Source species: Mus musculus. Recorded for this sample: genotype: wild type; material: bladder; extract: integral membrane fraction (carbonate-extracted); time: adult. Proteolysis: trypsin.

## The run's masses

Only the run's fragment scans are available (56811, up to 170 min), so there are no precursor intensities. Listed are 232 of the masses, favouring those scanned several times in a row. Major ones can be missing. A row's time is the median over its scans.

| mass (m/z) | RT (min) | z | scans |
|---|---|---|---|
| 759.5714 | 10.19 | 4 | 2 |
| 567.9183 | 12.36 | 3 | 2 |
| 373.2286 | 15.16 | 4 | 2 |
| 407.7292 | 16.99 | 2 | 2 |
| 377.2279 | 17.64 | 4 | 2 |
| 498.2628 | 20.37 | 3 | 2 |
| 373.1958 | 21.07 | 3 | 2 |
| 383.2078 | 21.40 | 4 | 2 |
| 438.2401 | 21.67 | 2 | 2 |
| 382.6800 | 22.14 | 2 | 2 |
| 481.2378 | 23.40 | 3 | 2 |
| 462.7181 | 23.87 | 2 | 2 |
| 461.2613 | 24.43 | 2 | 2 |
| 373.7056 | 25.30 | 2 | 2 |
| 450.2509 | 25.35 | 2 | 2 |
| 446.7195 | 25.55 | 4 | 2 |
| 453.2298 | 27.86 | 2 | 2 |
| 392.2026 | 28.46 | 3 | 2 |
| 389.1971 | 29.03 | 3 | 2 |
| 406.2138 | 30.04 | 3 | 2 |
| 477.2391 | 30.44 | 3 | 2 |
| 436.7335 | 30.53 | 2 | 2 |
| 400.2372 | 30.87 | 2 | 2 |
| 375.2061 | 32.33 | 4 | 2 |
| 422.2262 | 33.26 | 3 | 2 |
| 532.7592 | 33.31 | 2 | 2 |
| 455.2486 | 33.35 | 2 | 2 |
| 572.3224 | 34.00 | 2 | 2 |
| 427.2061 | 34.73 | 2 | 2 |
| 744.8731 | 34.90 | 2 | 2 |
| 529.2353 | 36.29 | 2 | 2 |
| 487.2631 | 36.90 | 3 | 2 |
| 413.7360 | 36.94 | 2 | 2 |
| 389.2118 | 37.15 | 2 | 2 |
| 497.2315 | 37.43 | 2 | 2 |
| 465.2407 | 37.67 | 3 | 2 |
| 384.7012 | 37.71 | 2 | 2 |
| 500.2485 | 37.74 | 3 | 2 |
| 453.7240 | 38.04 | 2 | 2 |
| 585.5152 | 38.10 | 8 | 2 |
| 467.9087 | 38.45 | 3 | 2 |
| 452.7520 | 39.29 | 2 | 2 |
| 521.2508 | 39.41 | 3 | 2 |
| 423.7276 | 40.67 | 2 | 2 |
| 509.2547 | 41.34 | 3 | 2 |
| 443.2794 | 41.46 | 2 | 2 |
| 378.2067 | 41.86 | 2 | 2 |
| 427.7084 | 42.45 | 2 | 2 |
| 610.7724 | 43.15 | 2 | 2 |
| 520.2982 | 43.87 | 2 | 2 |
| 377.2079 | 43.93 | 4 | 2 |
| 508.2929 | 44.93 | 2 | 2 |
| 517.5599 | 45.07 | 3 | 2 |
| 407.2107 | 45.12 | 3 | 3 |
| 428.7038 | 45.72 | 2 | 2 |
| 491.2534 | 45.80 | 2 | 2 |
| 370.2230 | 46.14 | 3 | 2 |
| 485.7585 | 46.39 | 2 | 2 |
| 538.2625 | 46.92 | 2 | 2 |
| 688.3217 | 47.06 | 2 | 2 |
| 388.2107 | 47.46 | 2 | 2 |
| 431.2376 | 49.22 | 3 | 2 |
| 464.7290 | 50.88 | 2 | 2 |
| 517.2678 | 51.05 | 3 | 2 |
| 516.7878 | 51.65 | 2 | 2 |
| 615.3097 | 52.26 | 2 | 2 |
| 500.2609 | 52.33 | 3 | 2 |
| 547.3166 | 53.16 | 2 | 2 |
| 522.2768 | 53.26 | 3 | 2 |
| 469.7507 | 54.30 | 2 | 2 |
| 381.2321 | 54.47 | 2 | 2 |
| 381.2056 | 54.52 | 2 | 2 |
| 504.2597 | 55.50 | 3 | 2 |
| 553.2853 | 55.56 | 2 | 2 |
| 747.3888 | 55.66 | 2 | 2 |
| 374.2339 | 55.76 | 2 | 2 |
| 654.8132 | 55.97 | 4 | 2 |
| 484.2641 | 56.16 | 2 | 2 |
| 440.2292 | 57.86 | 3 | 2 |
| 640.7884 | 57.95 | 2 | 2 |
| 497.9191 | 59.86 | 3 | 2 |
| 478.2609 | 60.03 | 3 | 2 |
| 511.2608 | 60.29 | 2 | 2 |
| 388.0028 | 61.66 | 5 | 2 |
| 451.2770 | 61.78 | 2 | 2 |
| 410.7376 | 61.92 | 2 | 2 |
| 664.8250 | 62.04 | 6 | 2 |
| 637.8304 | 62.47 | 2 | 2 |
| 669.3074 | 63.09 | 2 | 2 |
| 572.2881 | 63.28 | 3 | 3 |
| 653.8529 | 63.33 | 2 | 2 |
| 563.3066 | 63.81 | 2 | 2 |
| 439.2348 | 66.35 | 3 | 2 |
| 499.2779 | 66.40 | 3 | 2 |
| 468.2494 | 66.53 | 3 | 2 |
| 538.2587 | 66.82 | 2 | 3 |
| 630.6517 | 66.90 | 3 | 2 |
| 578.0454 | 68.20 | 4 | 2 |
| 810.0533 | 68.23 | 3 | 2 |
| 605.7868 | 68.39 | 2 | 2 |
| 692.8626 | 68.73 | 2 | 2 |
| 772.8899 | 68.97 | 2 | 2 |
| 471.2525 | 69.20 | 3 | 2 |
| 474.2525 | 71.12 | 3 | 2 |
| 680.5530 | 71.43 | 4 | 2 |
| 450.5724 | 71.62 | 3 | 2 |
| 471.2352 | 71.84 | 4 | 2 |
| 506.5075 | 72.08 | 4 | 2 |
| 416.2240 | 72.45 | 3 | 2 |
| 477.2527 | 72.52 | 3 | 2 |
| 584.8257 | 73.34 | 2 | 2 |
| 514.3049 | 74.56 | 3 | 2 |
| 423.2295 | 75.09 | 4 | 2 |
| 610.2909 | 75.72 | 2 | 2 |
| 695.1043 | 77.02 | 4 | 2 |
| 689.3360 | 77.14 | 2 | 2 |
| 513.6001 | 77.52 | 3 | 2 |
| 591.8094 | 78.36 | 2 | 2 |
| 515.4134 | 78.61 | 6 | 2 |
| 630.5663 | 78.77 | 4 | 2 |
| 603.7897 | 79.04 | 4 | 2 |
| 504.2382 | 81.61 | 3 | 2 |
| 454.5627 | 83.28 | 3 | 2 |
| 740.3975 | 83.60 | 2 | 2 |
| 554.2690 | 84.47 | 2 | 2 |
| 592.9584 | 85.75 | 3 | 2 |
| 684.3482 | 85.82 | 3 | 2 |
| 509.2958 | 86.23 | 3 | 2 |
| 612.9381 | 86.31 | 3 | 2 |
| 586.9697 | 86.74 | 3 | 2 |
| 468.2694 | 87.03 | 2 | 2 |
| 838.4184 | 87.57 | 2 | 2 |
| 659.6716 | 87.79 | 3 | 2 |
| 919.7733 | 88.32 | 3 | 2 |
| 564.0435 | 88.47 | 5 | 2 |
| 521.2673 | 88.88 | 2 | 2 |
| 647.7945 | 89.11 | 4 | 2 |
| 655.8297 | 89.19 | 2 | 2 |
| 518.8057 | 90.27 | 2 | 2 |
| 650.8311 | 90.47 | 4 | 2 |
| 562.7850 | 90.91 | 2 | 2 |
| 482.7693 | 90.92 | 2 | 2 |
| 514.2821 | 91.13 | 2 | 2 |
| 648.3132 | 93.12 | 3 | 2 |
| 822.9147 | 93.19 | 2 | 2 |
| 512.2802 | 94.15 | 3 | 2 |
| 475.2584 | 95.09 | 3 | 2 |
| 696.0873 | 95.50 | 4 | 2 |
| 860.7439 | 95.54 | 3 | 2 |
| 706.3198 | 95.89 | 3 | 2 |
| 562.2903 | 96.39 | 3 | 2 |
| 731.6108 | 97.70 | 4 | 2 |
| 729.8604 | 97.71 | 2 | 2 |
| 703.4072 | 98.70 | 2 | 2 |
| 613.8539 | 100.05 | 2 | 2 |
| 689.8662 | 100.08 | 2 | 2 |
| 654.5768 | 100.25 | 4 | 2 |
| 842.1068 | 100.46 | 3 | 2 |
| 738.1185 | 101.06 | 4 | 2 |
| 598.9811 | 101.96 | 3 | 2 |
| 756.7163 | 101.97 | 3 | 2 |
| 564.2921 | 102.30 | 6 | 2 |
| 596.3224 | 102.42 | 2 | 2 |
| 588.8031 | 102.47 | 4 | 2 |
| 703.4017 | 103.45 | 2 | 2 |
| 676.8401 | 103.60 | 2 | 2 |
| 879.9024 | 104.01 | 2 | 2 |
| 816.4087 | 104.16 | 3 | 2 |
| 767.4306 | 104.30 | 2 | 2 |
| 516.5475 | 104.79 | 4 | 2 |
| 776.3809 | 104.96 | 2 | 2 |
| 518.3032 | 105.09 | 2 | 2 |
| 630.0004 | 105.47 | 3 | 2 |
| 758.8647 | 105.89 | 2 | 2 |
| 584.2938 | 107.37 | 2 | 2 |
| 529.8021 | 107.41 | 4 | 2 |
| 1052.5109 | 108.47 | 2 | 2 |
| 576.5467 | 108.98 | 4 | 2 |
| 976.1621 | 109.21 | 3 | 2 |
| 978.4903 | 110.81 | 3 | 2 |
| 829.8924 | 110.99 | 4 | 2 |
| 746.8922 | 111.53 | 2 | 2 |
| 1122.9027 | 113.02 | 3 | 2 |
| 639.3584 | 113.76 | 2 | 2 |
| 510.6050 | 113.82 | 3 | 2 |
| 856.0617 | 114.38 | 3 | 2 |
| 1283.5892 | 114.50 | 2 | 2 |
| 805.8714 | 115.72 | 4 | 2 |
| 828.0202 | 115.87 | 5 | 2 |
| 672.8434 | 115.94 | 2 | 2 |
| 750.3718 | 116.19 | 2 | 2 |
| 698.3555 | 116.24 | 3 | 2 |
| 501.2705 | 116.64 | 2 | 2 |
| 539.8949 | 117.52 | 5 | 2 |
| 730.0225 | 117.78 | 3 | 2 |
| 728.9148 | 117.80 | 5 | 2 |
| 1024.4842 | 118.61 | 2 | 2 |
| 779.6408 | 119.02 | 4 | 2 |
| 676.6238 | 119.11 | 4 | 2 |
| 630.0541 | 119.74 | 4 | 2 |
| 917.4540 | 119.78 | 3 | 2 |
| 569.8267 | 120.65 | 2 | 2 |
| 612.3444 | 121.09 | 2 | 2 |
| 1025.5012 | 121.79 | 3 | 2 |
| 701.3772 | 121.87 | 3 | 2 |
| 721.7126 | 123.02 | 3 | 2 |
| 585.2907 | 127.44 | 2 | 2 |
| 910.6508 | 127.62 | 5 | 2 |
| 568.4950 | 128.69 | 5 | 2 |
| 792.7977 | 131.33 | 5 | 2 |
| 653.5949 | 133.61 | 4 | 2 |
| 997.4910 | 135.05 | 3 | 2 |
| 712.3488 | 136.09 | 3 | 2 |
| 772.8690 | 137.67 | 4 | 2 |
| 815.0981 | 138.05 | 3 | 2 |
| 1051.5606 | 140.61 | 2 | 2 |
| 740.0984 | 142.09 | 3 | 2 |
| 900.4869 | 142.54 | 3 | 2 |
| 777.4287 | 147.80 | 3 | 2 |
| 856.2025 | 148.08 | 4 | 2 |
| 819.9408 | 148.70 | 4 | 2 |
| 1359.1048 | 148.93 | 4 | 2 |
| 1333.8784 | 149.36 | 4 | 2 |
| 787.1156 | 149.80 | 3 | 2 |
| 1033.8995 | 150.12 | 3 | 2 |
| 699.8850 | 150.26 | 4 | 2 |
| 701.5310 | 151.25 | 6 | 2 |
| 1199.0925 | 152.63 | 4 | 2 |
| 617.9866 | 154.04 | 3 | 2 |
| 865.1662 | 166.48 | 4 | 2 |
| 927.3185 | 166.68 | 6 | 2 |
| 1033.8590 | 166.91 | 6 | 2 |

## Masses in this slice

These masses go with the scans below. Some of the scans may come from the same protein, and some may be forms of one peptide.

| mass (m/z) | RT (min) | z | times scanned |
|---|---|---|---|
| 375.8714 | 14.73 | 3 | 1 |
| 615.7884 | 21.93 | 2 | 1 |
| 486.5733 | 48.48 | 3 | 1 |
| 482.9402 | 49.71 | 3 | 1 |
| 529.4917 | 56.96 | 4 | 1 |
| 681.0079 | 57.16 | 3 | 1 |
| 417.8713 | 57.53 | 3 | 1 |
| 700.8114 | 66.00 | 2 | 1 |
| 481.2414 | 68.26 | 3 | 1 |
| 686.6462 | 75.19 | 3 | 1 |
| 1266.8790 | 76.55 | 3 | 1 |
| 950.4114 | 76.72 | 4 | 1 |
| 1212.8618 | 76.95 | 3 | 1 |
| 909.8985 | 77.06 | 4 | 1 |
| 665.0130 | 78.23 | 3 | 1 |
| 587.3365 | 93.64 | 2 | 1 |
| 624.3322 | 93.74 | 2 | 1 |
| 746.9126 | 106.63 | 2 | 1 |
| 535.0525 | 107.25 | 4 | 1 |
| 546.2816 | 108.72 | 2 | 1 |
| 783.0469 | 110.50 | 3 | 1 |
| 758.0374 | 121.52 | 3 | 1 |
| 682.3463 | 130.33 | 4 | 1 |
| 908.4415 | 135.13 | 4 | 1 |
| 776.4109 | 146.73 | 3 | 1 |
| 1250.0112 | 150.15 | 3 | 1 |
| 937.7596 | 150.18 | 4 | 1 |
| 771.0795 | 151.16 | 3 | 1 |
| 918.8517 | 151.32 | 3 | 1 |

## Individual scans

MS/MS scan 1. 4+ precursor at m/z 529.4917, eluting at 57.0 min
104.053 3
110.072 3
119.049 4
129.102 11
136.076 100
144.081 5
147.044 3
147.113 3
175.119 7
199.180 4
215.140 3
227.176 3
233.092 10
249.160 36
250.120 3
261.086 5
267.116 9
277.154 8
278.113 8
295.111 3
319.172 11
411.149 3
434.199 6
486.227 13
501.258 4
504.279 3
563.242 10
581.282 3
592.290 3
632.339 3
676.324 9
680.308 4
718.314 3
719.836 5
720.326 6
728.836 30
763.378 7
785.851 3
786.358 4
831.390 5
First choice: YLYNPD[Carbamidomethyl]MDNQKLEDSGR, outside chance, 20%; else YLYNPDM[Carbamidomethyl]DNQKLEDSGR, outside chance, 10%
Annotated peaks (top candidate): 136.076 (imm Y), 249.160 (a2), 486.227 (int DNQK), 319.172 (y3), 563.242 (y5), 676.324 (y6), 278.113 (int YN), 277.154 (b2), 175.119 (y1), 434.199 (y4), 104.053 (imm M), 250.120 (int YN-28), 581.282 (y10^2)

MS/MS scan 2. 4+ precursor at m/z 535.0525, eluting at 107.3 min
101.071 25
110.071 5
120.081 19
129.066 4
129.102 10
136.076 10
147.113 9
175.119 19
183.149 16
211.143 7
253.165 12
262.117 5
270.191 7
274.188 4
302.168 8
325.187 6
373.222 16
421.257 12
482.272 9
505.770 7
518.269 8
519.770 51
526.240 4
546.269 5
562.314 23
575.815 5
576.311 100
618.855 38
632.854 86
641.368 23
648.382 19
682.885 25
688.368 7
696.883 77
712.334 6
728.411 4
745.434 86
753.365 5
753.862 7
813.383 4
First choice: IRPDSSRPELLQPLNFVR, secure, 99%
Annotated peaks: 576.311 (b10^2), 745.434 (y6), 632.854 (b11^2), 696.883 (b12^2), 519.770 (b9^2), 101.071 (imm Q), 175.119 (y1), 648.382 (y5), 120.081 (imm F), 373.222 (y6^2), 183.149 (int PL-28), 253.165 (b2-17), 421.257 (y3), 482.272 (b4), 518.269 (y4-17), 688.368 (b12-17^2), 270.191 (b2), 211.143 (int PL), 325.187 (int PLN), 262.117 (int NF), 728.411 (y6-17), 274.188 (y2)

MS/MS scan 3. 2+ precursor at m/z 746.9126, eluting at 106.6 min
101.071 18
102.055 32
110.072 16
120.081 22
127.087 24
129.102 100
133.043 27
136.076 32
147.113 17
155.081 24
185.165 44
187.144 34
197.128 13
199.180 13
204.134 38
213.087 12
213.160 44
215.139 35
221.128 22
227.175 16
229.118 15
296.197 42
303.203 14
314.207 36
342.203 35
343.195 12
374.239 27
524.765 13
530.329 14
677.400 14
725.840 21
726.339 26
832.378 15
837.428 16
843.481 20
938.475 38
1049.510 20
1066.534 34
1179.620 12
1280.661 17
First choice: VLTIQTC[Carbamidomethyl]FGVAVGK, secure, 99%
Annotated peaks: 129.102 (y1-18), 185.165 (a2), 213.160 (b2), 296.197 (b3-18), 938.475 (y9), 204.134 (y2), 314.207 (b3), 215.139 (int LT), 187.144 (int LT-28), 1066.534 (y10), 133.043 (imm C(cam)), 374.239 (y4), 120.081 (imm F), 1049.510 (y10-17), 101.071 (imm Q), 1280.661 (y12), 147.113 (y1), 837.428 (y8), 530.329 (y6), 303.203 (y3), 677.400 (y7), 524.765 (y10-18^2), 197.128 (int LT-18), 343.195 (int TIQ), 1179.620 (y11)

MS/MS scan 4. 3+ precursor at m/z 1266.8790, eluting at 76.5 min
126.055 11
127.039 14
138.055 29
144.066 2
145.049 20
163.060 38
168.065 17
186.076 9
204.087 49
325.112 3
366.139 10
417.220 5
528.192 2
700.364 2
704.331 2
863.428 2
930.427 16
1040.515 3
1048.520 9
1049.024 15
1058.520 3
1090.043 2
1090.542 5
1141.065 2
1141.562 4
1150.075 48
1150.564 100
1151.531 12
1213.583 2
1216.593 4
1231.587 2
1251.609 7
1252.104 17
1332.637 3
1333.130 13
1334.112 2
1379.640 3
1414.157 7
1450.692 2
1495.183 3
First choice: LGN[Glycan:HexNAc2Hex8]FTLAYSAKPETADNQR, probable, 90%
Annotated peaks: 204.087 (HexNAc oxonium), 138.055 (HexNAc fragment oxonium), 168.065 (HexNAc-2H2O oxonium), 1252.104 (Y2^2 M+1), 930.427 (y8), 1049.024 (Y0^2 M+1), 366.139 (HexHexNAc oxonium), 186.076 (HexNAc-H2O oxonium), 1048.520 (Y0^2), 1251.609 (Y2^2), 417.220 (y3), 1216.593 (y11), 1332.637 (Y3^2), 1058.520 (y9), 1040.515 (y9-18), 1450.692 (y13), 144.066 (HexNAc fragment oxonium), 528.192 (Hex2HexNAc oxonium), 700.364 (b7-17), 704.331 (y6), 863.428 (b8-17)

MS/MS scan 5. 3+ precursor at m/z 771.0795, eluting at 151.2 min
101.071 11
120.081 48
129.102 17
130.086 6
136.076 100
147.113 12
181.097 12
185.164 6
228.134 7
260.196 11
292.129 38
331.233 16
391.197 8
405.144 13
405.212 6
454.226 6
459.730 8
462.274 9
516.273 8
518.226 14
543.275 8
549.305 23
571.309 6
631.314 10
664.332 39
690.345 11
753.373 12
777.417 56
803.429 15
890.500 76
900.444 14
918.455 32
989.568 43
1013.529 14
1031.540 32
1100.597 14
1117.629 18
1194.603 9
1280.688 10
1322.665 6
First choice: EVKDVAEFLYQVLIDSMALK, secure, 99%
Annotated peaks: 136.076 (imm Y), 890.500 (y8), 777.417 (y7), 120.081 (imm F), 989.568 (y9), 664.332 (y6), 292.129 (int YQ), 1031.540 (b9), 918.455 (b8), 549.305 (y5), 1117.629 (y10), 129.102 (y1-18), 331.233 (y3), 1013.529 (b9-18), 900.444 (b8-18), 1100.597 (y10-17), 405.144 (int DSMA), 147.113 (y1), 753.373 (b7-18), 260.196 (y2), 101.071 (imm Q), 1280.688 (y11), 1194.603 (b10), 462.274 (y4), 459.730 (b8^2), 391.197 (int YQV), 516.273 (b9^2), 228.134 (int QV), 405.212 (int LYQ), 571.309 (b5), 454.226 (b4-18), 130.086 (y1-17), 1322.665 (b11)

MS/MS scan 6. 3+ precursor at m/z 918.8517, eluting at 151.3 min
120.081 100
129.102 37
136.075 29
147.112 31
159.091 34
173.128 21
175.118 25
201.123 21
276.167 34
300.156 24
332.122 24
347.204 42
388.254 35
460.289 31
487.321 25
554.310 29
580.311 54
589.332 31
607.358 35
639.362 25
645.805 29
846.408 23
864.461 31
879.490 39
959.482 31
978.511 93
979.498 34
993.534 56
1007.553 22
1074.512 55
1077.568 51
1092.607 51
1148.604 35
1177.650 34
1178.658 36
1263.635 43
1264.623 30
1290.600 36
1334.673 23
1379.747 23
First choice: GPSPAAVSLGLGVAVVSSLVNGSTFVLQK, probable, 90%
Annotated peaks: 120.081 (imm F), 993.534 (y9), 580.311 (b7), 1092.607 (y10), 879.490 (y8), 129.102 (y1-18), 1178.658 (b14 M+1), 388.254 (y3), 1177.650 (b14), 147.112 (y1), 487.321 (y4), 1379.747 (y13), 1007.553 (b12)
Probable second peptide in the scan: APSYGAGELLDFSLADAVNQEFLATR/3 at m/z 919.12, with 175.118 (y1), 276.167 (y2), 347.204 (y3), 460.289 (y4), 607.358 (y5), 959.482 (b10), 1074.512 (b11), 1077.568 (y9), 1148.604 (y10), 1263.635 (y11), 1334.673 (y12)

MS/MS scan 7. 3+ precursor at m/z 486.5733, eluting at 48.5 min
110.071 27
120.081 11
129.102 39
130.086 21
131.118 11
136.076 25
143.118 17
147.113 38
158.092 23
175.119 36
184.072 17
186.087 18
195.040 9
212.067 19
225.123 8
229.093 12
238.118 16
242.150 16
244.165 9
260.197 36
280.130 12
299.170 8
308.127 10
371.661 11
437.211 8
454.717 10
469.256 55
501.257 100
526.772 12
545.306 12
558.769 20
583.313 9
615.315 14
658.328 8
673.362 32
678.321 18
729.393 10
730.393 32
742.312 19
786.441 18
First choice: NNLDPDRM[Oxidation]PEIK, probable, 90%
Annotated peaks: 501.257 (y8^2), 469.256 (y8-64^2), 129.102 (y1-18), 147.113 (y1), 260.197 (y2), 130.086 (y1-17), 558.769 (y9^2), 212.067 (b2-17), 615.315 (y10^2), 229.093 (b2), 526.772 (y9-64^2), 583.313 (y10-64^2)

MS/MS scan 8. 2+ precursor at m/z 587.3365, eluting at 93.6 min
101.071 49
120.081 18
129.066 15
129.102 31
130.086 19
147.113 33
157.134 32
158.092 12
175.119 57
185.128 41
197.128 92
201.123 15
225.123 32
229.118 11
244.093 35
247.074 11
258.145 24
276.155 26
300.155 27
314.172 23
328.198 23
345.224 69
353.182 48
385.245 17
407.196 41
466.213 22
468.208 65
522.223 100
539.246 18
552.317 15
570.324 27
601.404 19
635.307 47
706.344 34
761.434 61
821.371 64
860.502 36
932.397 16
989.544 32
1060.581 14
First choice: LAEVC[Carbamidomethyl]TVLLR, secure, 99%
Annotated peaks: 761.434 (y6), 175.119 (y1), 185.128 (b2), 860.502 (y7), 989.544 (y8), 157.134 (a2), 300.155 (int AEV), 314.172 (b3), 601.404 (y5), 1060.581 (y9), 158.092 (y1-17)

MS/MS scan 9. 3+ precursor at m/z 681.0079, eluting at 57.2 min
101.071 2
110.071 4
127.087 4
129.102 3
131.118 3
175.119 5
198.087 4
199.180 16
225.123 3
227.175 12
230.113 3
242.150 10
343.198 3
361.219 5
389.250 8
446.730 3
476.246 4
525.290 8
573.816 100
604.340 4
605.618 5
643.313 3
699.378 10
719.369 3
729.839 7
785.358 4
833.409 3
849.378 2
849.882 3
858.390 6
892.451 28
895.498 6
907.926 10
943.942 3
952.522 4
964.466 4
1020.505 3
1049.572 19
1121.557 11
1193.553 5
First choice: ILVEQHQSSWNDKDVSR, secure, 99%
Annotated peaks: 199.180 (a2), 227.175 (b2), 907.926 (y15^2), 729.839 (y12^2), 858.390 (y14^2), 175.119 (y1), 361.219 (y3), 1193.553 (y10), 605.618 (y15^3), 604.340 (y5), 110.071 (imm H), 476.246 (y4), 964.466 (y16^2), 785.358 (y13-17^2), 643.313 (y16^3), 833.409 (y7), 849.882 (y14-17^2), 230.113 (y4-17^2), 343.198 (int KDV), 719.369 (y6), 849.378 (y14-18^2), 101.071 (imm Q)

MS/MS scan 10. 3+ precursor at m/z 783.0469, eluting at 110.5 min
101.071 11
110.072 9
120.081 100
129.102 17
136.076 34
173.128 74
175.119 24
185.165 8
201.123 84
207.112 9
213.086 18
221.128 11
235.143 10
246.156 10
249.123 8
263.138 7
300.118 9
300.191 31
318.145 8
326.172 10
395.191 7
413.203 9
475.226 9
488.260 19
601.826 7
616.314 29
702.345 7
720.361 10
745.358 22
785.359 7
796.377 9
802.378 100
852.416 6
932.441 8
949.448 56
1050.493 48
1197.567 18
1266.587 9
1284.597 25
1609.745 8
First choice: TVVYSTSPDISFTFGEQNQAR, secure, 99%
Annotated peaks: 120.081 (imm F), 802.378 (y7), 201.123 (b2), 173.128 (a2), 949.448 (y8), 1050.493 (y9), 136.076 (imm Y), 300.191 (b3), 616.314 (y5), 1284.597 (y11), 175.119 (y1), 745.358 (y6), 488.260 (y4), 213.086 (int PD), 1197.567 (y10), 101.071 (imm Q), 221.128 (int FT-28), 720.361 (b7-18), 246.156 (y2), 235.143 (int VY-28), 326.172 (int PDI), 796.377 (y14-18^2), 300.118 (int SPD), 1266.587 (y11-18), 413.203 (int SPDI), 475.226 (y8^2), 1609.745 (y14), 249.123 (int FT), 932.441 (b9-18), 263.138 (int VY), 785.359 (y7-17)

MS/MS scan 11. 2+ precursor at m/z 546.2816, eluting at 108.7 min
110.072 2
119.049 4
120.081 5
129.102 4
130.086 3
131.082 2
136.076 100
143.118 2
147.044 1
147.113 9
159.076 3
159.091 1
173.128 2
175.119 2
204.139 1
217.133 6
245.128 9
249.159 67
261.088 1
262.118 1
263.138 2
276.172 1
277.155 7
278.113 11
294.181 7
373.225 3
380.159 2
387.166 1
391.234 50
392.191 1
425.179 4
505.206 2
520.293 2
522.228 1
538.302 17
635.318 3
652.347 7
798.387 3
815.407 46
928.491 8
First choice: YIYNFPFK, secure, 99%
Annotated peaks: 136.076 (imm Y), 249.159 (a2), 391.234 (y3), 815.407 (y6), 538.302 (y4), 278.113 (int YN), 245.128 (int FP), 147.113 (y1), 928.491 (y7), 277.155 (b2), 652.347 (y5), 294.181 (y2), 217.133 (int FP-28), 120.081 (imm F), 129.102 (y1-18), 425.179 (int YNF), 373.225 (y3-18), 635.318 (y5-17), 798.387 (b6), 130.086 (y1-17), 520.293 (y4-18), 262.118 (int NF), 276.172 (y2-18)

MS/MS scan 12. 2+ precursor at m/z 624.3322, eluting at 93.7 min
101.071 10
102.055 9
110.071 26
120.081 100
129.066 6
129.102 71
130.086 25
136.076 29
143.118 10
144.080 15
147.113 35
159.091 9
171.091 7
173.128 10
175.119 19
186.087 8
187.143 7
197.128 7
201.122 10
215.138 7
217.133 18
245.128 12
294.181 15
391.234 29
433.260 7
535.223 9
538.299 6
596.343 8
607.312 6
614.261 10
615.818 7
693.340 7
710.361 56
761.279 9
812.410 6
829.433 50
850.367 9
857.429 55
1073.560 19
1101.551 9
Compared with scan 11, this peptide measures about 156.10 Da heavier. Recurring here: that scan's y1, y2, y3 and y4. Moved by the same mass: scan 11's b2 to 433.260 (b3 here).
First choice: RYIYNFPFK, secure, 99%
Annotated peaks: 120.081 (imm F), 129.102 (y1-18), 710.361 (b5), 857.429 (b6), 829.433 (a6), 147.113 (y1), 136.076 (imm Y), 391.234 (y3), 130.086 (y1-17), 1073.560 (a8), 217.133 (int FP-28), 294.181 (y2), 245.128 (int FP), 1101.551 (b8), 615.818 (prec-17^2), 693.340 (b5-17), 433.260 (b3), 538.299 (y4)

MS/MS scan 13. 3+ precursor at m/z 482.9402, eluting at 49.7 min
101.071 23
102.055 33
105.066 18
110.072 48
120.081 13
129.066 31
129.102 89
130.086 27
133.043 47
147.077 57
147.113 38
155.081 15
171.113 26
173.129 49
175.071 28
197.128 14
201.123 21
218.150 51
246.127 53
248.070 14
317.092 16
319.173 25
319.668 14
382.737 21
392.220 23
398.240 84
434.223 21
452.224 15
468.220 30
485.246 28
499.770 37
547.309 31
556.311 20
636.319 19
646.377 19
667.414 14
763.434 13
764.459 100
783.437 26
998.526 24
First choice: GKANNPTPGLVPGPK, probable, 90%
Annotated peaks: 764.459 (y8), 129.102 (y1-18), 398.240 (y4), 147.113 (y1), 468.220 (b5-17), 485.246 (b5), 130.086 (y1-17), 382.737 (y8^2), 667.414 (y7)

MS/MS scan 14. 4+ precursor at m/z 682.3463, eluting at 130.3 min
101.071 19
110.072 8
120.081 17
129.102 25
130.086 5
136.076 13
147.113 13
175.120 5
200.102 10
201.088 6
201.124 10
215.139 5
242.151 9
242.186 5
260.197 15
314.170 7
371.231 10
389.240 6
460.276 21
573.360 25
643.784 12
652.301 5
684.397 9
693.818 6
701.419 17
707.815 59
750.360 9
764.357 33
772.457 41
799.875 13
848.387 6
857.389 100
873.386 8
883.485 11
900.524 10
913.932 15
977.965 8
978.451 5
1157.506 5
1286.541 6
First choice: unknown

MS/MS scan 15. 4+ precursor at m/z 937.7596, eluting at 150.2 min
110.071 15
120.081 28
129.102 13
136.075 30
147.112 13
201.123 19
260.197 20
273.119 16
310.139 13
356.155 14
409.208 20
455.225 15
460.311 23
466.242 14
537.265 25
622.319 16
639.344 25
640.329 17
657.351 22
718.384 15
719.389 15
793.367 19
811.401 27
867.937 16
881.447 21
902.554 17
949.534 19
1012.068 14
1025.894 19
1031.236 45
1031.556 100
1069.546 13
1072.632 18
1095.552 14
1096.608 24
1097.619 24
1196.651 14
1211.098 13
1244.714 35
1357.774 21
First choice: NGTTVLAPPDVQQQYLSSIQHLLGDGLTELVTVIK, probable, 90%
Annotated peaks: 1031.236 (y28^3), 1244.714 (y12), 136.075 (imm Y), 537.265 (int PPDVQ), 639.344 (b7-18), 460.311 (y4), 657.351 (b7), 1357.774 (y13), 409.208 (int PPDV), 260.197 (y2), 640.329 (b7-17), 902.554 (y8), 273.119 (b3), 455.225 (b5-18), 110.071 (imm H), 1012.068 (y19^2), 466.242 (int SIQH), 356.155 (b4-18), 129.102 (y1-18), 147.112 (y1), 310.139 (int PPD)

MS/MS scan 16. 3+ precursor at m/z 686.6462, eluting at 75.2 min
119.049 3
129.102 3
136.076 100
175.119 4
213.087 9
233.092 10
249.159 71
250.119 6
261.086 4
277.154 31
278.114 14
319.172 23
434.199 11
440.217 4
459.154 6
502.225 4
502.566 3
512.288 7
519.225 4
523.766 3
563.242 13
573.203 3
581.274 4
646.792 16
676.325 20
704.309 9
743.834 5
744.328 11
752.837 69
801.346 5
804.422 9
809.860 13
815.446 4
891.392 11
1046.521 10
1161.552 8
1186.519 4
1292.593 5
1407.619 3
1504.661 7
First choice: YLYNPDMDNQKLEDSGR, secure, 99%
Annotated peaks: 136.076 (imm Y), 249.159 (a2), 752.837 (y13^2), 277.154 (b2), 319.172 (y3), 676.325 (y6), 646.792 (y11^2), 278.114 (int YN), 563.242 (y5), 809.860 (y14^2), 434.199 (y4), 891.392 (y15^2), 744.328 (y13-17^2), 1046.521 (y9), 704.309 (y12^2), 804.422 (y7), 213.087 (int PD), 1161.552 (y10), 1504.661 (y13), 459.154 (int PDMD), 250.119 (int YN-28), 1292.593 (y11), 743.834 (y13-18^2), 801.346 (y14-17^2), 175.119 (y1), 440.217 (b3), 581.274 (y10^2), 523.766 (y9^2), 1407.619 (y12)

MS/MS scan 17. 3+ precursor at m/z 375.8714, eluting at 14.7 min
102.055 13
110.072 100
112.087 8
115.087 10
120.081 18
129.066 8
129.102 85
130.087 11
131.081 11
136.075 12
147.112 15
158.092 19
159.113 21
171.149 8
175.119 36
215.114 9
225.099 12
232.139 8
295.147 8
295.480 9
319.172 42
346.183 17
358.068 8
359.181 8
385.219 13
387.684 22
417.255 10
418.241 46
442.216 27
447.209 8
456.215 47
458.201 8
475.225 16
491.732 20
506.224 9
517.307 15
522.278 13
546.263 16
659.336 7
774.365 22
First choice: TKGTSSFGK[Carbamidomethyl]R, outside chance, 30%
Annotated peaks: 175.119 (y1), 158.092 (y1-17), 120.081 (imm F), 417.255 (y3), 112.087 (imm R-17)

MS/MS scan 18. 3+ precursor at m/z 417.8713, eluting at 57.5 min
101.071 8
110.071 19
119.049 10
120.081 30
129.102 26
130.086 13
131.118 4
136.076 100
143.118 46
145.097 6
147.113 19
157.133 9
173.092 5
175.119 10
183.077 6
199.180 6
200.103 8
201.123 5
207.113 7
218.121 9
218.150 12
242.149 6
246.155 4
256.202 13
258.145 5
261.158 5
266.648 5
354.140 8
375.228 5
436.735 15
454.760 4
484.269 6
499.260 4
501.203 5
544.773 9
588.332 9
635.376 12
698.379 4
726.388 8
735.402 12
First choice: YSEHFLQEAK, secure, 99%
Annotated peaks: 136.076 (imm Y), 120.081 (imm F), 129.102 (y1-18), 147.113 (y1), 110.071 (imm H), 436.735 (y7^2), 130.086 (y1-17), 735.402 (y6), 218.150 (y2), 544.773 (y9^2), 588.332 (y5), 354.140 (int SEH), 101.071 (imm Q), 242.149 (int LQ), 201.123 (y2-17), 261.158 (int FL)

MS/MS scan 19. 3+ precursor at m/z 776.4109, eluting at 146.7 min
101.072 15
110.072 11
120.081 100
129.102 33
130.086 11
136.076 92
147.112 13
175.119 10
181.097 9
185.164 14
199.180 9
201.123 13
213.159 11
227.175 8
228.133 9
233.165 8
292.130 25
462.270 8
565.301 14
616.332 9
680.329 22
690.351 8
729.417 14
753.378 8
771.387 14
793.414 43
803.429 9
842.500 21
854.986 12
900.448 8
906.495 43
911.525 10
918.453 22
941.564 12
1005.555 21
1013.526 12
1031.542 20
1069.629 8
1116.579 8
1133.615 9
Relative to scan 5, this peptide measures about 15.99 Da heavier. Recurring here: that scan's b8, b9 and y1. Moved by the same mass: scan 5's y5 to 565.301, y6 to 680.329, y7 to 793.414, y8 to 906.495, y9 to 1005.555.
First choice: EVKDVAEFLYQVLIDSM[Oxidation]ALK, secure, 99%
Annotated peaks: 120.081 (imm F), 136.076 (imm Y), 906.495 (y8), 793.414 (y7), 129.102 (y1-18), 292.130 (int YQ), 680.329 (y6), 918.453 (b8), 1005.555 (y9), 842.500 (y8-64), 1031.542 (b9), 101.072 (imm Q), 565.301 (y5), 771.387 (b7), 185.164 (int VL-28), 729.417 (y7-64), 147.112 (y1), 201.123 (a2), 1013.526 (b9-18), 941.564 (y9-64), 130.086 (y1-17), 213.159 (int VL), 199.180 (int LI-28), 616.332 (y6-64), 1133.615 (y10), 228.133 (int QV), 1116.579 (y10-17), 900.448 (b8-18), 1069.629 (y10-64), 753.378 (b7-18), 227.175 (int LI)

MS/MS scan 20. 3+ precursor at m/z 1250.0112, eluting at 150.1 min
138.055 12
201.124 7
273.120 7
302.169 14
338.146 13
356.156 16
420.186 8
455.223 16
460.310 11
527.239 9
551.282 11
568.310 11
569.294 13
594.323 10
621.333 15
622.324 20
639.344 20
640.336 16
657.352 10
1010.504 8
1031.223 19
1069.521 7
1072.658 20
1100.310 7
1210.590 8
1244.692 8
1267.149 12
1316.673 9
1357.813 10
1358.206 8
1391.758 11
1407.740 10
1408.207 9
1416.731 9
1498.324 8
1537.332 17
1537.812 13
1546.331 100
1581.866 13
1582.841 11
The same neutral mass as scan 15, in a different charge state and at about the same time. Shared peaks include that scan's b3, b7, y4 and y12.
First choice: NGTTVLAPPDVQQQYLSSIQHLLGDGLTELVTVIK, uncertain, 60%
Annotated peaks: 1546.331 (y28^2), 1072.658 (y10), 639.344 (b7-18), 1537.332 (y28-18^2), 455.223 (b5-18), 640.336 (b7-17), 356.156 (b4-18), 302.169 (int TTV), 569.294 (b6-17), 1537.812 (y28-17^2), 1581.866 (y29^2), 1391.758 (y25^2), 568.310 (b6-18), 460.310 (y4), 1357.813 (y13), 657.352 (b7), 1244.692 (y12), 1358.206 (b26-18^2), 420.186 (int QQY), 201.124 (int TV), 273.120 (b3)

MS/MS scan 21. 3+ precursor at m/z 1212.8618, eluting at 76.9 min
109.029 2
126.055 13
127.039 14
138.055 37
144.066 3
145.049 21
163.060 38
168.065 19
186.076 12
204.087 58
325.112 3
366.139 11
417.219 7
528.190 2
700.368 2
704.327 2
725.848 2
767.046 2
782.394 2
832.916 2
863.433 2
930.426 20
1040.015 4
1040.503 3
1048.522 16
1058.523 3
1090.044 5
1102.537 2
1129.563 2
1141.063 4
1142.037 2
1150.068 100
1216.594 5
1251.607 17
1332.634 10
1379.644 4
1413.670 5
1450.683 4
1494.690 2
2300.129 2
First choice: LGN[Glycan:HexNAc2Hex7]FTLAYSAKPETADNQR, probable, 90%
Annotated peaks: 1150.068 (Y1^2), 204.087 (HexNAc oxonium), 138.055 (HexNAc fragment oxonium), 930.426 (y8), 168.065 (HexNAc-2H2O oxonium), 1251.607 (Y2^2), 1048.522 (Y0^2), 186.076 (HexNAc-H2O oxonium), 366.139 (HexHexNAc oxonium), 1332.634 (Y3^2), 417.219 (y3), 1216.594 (y11), 1413.670 (Y4^2), 1379.644 (y12), 1450.683 (y13), 1058.523 (y9), 1040.503 (y9-18), 144.066 (HexNAc fragment oxonium), 1129.563 (y10), 700.368 (b7-17), 704.327 (y6), 1494.690 (Y5^2), 832.916 (y15^2), 528.190 (Hex2HexNAc oxonium), 782.394 (y14^2), 725.848 (y13^2), 863.433 (b8-17), 767.046 (Y1^3)

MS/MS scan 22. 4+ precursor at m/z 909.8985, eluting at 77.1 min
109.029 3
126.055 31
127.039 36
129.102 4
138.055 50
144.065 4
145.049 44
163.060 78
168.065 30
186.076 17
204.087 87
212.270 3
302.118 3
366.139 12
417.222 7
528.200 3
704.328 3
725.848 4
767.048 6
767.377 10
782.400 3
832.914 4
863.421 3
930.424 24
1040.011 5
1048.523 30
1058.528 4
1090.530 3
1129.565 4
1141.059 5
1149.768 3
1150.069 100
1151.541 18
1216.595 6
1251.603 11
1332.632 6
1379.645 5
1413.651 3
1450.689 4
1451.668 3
First choice: LGN[Glycan:HexNAc2Hex7]FTLAYSAKPETADNQR, probable, 90%
Annotated peaks: 1150.069 (Y1^2), 204.087 (HexNAc oxonium), 138.055 (HexNAc fragment oxonium), 1048.523 (Y0^2), 168.065 (HexNAc-2H2O oxonium), 930.424 (y8), 186.076 (HexNAc-H2O oxonium), 366.139 (HexHexNAc oxonium), 1251.603 (Y2^2), 767.377 (Y1^3 M+1), 417.222 (y3), 767.048 (Y1^3), 1332.632 (Y3^2), 1216.595 (y11), 1379.645 (y12), 1129.565 (y10), 832.914 (y15^2), 144.065 (HexNAc fragment oxonium), 725.848 (y13^2), 1058.528 (y9), 1450.689 (y13), 528.200 (Hex2HexNAc oxonium), 1413.651 (Y4^2), 704.328 (y6), 863.421 (b8-17), 782.400 (y14^2)

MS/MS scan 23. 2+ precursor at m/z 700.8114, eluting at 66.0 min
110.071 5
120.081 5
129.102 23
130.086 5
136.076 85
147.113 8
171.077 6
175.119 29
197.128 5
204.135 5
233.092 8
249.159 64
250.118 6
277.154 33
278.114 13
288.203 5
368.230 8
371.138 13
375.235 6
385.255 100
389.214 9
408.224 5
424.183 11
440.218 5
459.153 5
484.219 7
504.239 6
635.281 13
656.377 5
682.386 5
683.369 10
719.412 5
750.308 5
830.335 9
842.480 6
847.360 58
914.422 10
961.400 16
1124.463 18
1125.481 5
Against scan 16, the neutral mass is about 657.31 Da lighter. The peaks in common include that scan's b2 and b3. Moved by the same mass: that scan's y7 to 147.113 (y1 here), y9 to 389.214 (y3 here), y10 to 504.239 (y4 here), y11 to 635.281 (y5 here), y12 to 750.308 (y6 here).
First choice: YLYNPDMDNQK, secure, 99%
Annotated peaks: 136.076 (imm Y), 249.159 (a2), 847.360 (y7), 277.154 (b2), 129.102 (y1-18), 1124.463 (y9), 961.400 (y8), 635.281 (y5), 278.114 (int YN), 424.183 (y7^2), 389.214 (y3), 830.335 (y7-17), 147.113 (y1), 504.239 (y4), 250.118 (int YN-28), 130.086 (y1-17), 459.153 (int PDMD), 750.308 (y6), 440.218 (b3)

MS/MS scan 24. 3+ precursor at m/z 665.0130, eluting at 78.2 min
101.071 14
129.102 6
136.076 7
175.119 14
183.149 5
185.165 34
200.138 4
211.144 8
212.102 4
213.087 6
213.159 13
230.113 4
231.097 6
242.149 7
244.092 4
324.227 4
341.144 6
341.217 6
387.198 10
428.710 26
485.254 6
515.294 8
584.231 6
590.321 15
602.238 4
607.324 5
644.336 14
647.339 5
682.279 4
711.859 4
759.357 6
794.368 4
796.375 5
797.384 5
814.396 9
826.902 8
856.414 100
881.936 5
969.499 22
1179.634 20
First choice: VLQTEENPLLPDEKPDR, secure, 99%
Annotated peaks: 856.414 (y7), 185.165 (a2), 428.710 (y7^2), 969.499 (y8), 1179.634 (y10), 590.321 (y10^2), 644.336 (y5), 101.071 (imm Q), 175.119 (y1), 213.159 (b2), 387.198 (y3), 814.396 (b7), 211.144 (int PL), 515.294 (y4), 826.902 (y14^2), 242.149 (int LQ), 485.254 (y8^2), 759.357 (y6), 213.087 (int PD), 231.097 (int TE), 341.144 (int ENP), 341.217 (b3), 881.936 (y15-18^2), 797.384 (b7-18 M+1), 647.339 (y11^2), 183.149 (int PL-28), 796.375 (b7-18), 212.102 (int NP), 324.227 (int PLL), 244.092 (int EN), 711.859 (y12^2), 230.113 (int QT)

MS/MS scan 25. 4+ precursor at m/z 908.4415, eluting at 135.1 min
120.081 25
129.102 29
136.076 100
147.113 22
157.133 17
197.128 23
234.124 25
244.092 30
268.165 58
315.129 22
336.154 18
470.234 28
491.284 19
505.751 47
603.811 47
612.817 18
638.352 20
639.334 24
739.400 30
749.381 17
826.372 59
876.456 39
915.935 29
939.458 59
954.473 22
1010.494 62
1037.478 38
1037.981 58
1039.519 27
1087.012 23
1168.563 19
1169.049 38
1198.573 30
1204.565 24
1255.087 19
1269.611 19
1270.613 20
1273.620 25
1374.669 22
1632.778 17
First choice: NFKDTYGIALTAYVNEAQEQTSFYHTFSSAVK, secure, 99%
Annotated peaks: 136.076 (imm Y), 1010.494 (b9), 826.372 (b7), 939.458 (b8), 1037.981 (y18^2 M+1), 603.811 (b11-18^2), 505.751 (b9^2), 876.456 (y8), 1037.478 (y18^2), 739.400 (y7), 244.092 (int NE), 915.935 (y16^2), 129.102 (y1-18), 470.234 (b8^2), 1039.519 (y9), 234.124 (a2), 120.081 (imm F), 1273.620 (y11), 639.334 (b12-18^2), 1087.012 (y19^2), 147.113 (y1), 1374.669 (y12), 315.129 (int NEA), 638.352 (y6), 491.284 (y5), 336.154 (int TAY), 612.817 (b11^2)

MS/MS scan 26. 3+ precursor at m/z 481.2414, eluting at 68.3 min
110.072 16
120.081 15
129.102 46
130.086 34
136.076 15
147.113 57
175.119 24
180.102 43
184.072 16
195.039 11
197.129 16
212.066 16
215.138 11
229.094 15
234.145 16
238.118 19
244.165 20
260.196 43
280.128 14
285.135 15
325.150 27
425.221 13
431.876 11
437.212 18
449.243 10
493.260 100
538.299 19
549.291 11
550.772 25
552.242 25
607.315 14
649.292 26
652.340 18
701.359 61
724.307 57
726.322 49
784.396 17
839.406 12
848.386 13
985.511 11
Compared with scan 7, this peptide measures about 16.00 Da lighter. Shared peaks include scan 7's b2, y1 and y2. Moved by the same mass, divided by the ion's charge: scan 7's y8^2 to 493.260, y9^2 to 550.772, y10^2 to 607.315.
First choice: NNLDPDRMPEIK, probable, 90%
Annotated peaks: 493.260 (y8^2), 147.113 (y1), 726.322 (int PDRMPE), 129.102 (y1-18), 260.196 (y2), 130.086 (y1-17), 325.150 (b3-17), 550.772 (y9^2), 212.066 (b2-17), 229.094 (b2), 607.315 (y10^2), 985.511 (y8)
Probable second peptide in the scan: RYTMGDAPDFDR/3 at m/z 481.88, with 175.119 (y1), 437.212 (y3), 552.242 (y4), 649.292 (y5), 724.307 (b6)

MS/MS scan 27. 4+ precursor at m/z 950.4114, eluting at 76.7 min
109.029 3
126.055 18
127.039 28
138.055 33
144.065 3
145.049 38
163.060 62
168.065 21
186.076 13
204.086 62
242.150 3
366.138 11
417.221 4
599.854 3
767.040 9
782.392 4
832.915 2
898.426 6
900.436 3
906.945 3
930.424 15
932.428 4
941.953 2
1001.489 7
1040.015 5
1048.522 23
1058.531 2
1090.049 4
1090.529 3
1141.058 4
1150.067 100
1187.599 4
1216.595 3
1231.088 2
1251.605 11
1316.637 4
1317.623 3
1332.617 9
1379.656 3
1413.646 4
First choice: LGN[Glycan:HexNAc2Hex8]FTLAYSAKPETADNQR, probable, 90%
Annotated peaks: 1150.067 (Y1^2), 204.086 (HexNAc oxonium), 138.055 (HexNAc fragment oxonium), 1048.522 (Y0^2), 168.065 (HexNAc-2H2O oxonium), 930.424 (y8), 186.076 (HexNAc-H2O oxonium), 1251.605 (Y2^2), 366.138 (HexHexNAc oxonium), 767.040 (Y1^3), 417.221 (y3), 782.392 (y14^2), 1413.646 (Y4^2), 1216.595 (y11), 1379.656 (y12), 144.065 (HexNAc fragment oxonium), 832.915 (y15^2), 1058.531 (y9)

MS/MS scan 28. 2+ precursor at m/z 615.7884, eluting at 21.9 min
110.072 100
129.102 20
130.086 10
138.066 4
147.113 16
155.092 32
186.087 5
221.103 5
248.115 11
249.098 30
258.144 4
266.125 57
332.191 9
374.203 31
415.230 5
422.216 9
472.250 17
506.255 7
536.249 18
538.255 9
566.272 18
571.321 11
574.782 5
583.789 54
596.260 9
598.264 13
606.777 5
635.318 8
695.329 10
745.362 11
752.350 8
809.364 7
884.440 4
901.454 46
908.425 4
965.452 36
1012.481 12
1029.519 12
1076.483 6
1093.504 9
First choice: AGHGSLVNC[Carbamidomethyl]GMK, favoured, 75%
Annotated peaks: 110.072 (imm H), 266.125 (b3), 965.452 (y9), 129.102 (y1-18), 147.113 (y1), 248.115 (b3-18), 130.086 (y1-17), 606.777 (prec-18^2), 908.425 (y8), 258.144 (int GSL)

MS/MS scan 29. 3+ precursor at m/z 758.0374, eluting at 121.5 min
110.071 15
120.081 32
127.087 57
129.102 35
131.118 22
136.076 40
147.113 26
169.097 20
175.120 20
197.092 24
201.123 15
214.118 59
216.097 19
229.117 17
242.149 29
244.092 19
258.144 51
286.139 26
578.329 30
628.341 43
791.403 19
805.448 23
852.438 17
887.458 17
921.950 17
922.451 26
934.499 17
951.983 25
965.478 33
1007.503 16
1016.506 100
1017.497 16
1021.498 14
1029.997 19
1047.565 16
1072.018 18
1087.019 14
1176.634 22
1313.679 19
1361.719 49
First choice: no reliable match

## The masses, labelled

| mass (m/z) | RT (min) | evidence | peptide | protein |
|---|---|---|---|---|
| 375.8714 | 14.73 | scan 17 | TKGTSSFGK[Carbamidomethyl]R (only a guess) | Rpl37, if the peptide is right |
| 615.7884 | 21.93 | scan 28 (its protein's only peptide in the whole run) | AGHGSLVNC[Carbamidomethyl]GMK (uncertain) | Spout1, if the peptide is right (rests on one peptide) |
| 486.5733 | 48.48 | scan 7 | NNLDPDRM[Oxidation]PEIK | Art3 |
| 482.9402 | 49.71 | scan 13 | GKANNPTPGLVPGPK | Art3 |
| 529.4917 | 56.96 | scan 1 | YLYNPD[Carbamidomethyl]MDNQKLEDSGR (only a guess) | Art3, if the peptide is right |
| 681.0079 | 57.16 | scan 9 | ILVEQHQSSWNDKDVSR | Pex3 |
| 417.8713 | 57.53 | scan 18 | YSEHFLQEAK | Glt8d2 |
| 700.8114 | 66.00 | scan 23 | YLYNPDMDNQK | Art3 |
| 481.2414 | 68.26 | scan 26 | NNLDPDRMPEIK | Art3 |
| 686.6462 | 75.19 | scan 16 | YLYNPDMDNQKLEDSGR | Art3 |
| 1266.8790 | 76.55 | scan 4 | LGN[Glycan:HexNAc2Hex8]FTLAYSAKPETADNQR | Art3 |
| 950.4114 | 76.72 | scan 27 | LGN[Glycan:HexNAc2Hex8]FTLAYSAKPETADNQR | Art3 |
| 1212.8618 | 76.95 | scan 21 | LGN[Glycan:HexNAc2Hex7]FTLAYSAKPETADNQR | Art3 |
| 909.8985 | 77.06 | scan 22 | LGN[Glycan:HexNAc2Hex7]FTLAYSAKPETADNQR | Art3 |
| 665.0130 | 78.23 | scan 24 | VLQTEENPLLPDEKPDR | Art3 |
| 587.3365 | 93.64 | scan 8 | LAEVC[Carbamidomethyl]TVLLR | Bok |
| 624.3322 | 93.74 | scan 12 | RYIYNFPFK | Art3 |
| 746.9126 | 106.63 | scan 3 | VLTIQTC[Carbamidomethyl]FGVAVGK | Art3 |
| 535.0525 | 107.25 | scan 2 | IRPDSSRPELLQPLNFVR | Glt8d2 |
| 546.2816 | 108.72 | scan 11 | YIYNFPFK | Art3 |
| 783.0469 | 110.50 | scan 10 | TVVYSTSPDISFTFGEQNQAR | Art3 |
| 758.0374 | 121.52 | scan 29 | unknown | - |
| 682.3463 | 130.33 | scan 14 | unknown | - |
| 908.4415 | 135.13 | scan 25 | NFKDTYGIALTAYVNEAQEQTSFYHTFSSAVK | Art3 |
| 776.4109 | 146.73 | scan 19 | EVKDVAEFLYQVLIDSM[Oxidation]ALK | Srprb |
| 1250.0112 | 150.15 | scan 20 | NGTTVLAPPDVQQQYLSSIQHLLGDGLTELVTVIK (uncertain) | Pex3, if the peptide is right |
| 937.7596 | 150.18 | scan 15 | NGTTVLAPPDVQQQYLSSIQHLLGDGLTELVTVIK | Pex3 |
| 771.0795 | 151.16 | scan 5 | EVKDVAEFLYQVLIDSMALK | Srprb |
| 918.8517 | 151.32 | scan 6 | GPSPAAVSLGLGVAVVSSLVNGSTFVLQK | Nipa1 |

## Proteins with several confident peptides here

- Scans 2 and 18: 2 peptides of Glycosyltransferase 8 domain-containing protein 2 (Glt8d2, Q640P4). These scans cover residues 122-139 and 301-310 of its 349 residues.
- Scans 3, 4, 7, 10, 11, 12, 13, 16, 21, 22, 23, 24, 25, 26 and 27: 11 peptides of Ecto-ADP-ribosyltransferase 3 (Art3, Q8R2G4). These scans cover residues 89-120, 128-136, 159-212, 277-322 and 325-339 of its 371 residues. Scan 1 may belong here too.
- Scans 9 and 15: 2 peptides of Peroxisomal biogenesis factor 3 (Pex3, Q9QXY9). These scans cover residues 150-184 and 214-230 of its 372 residues. Scan 20 may belong here too.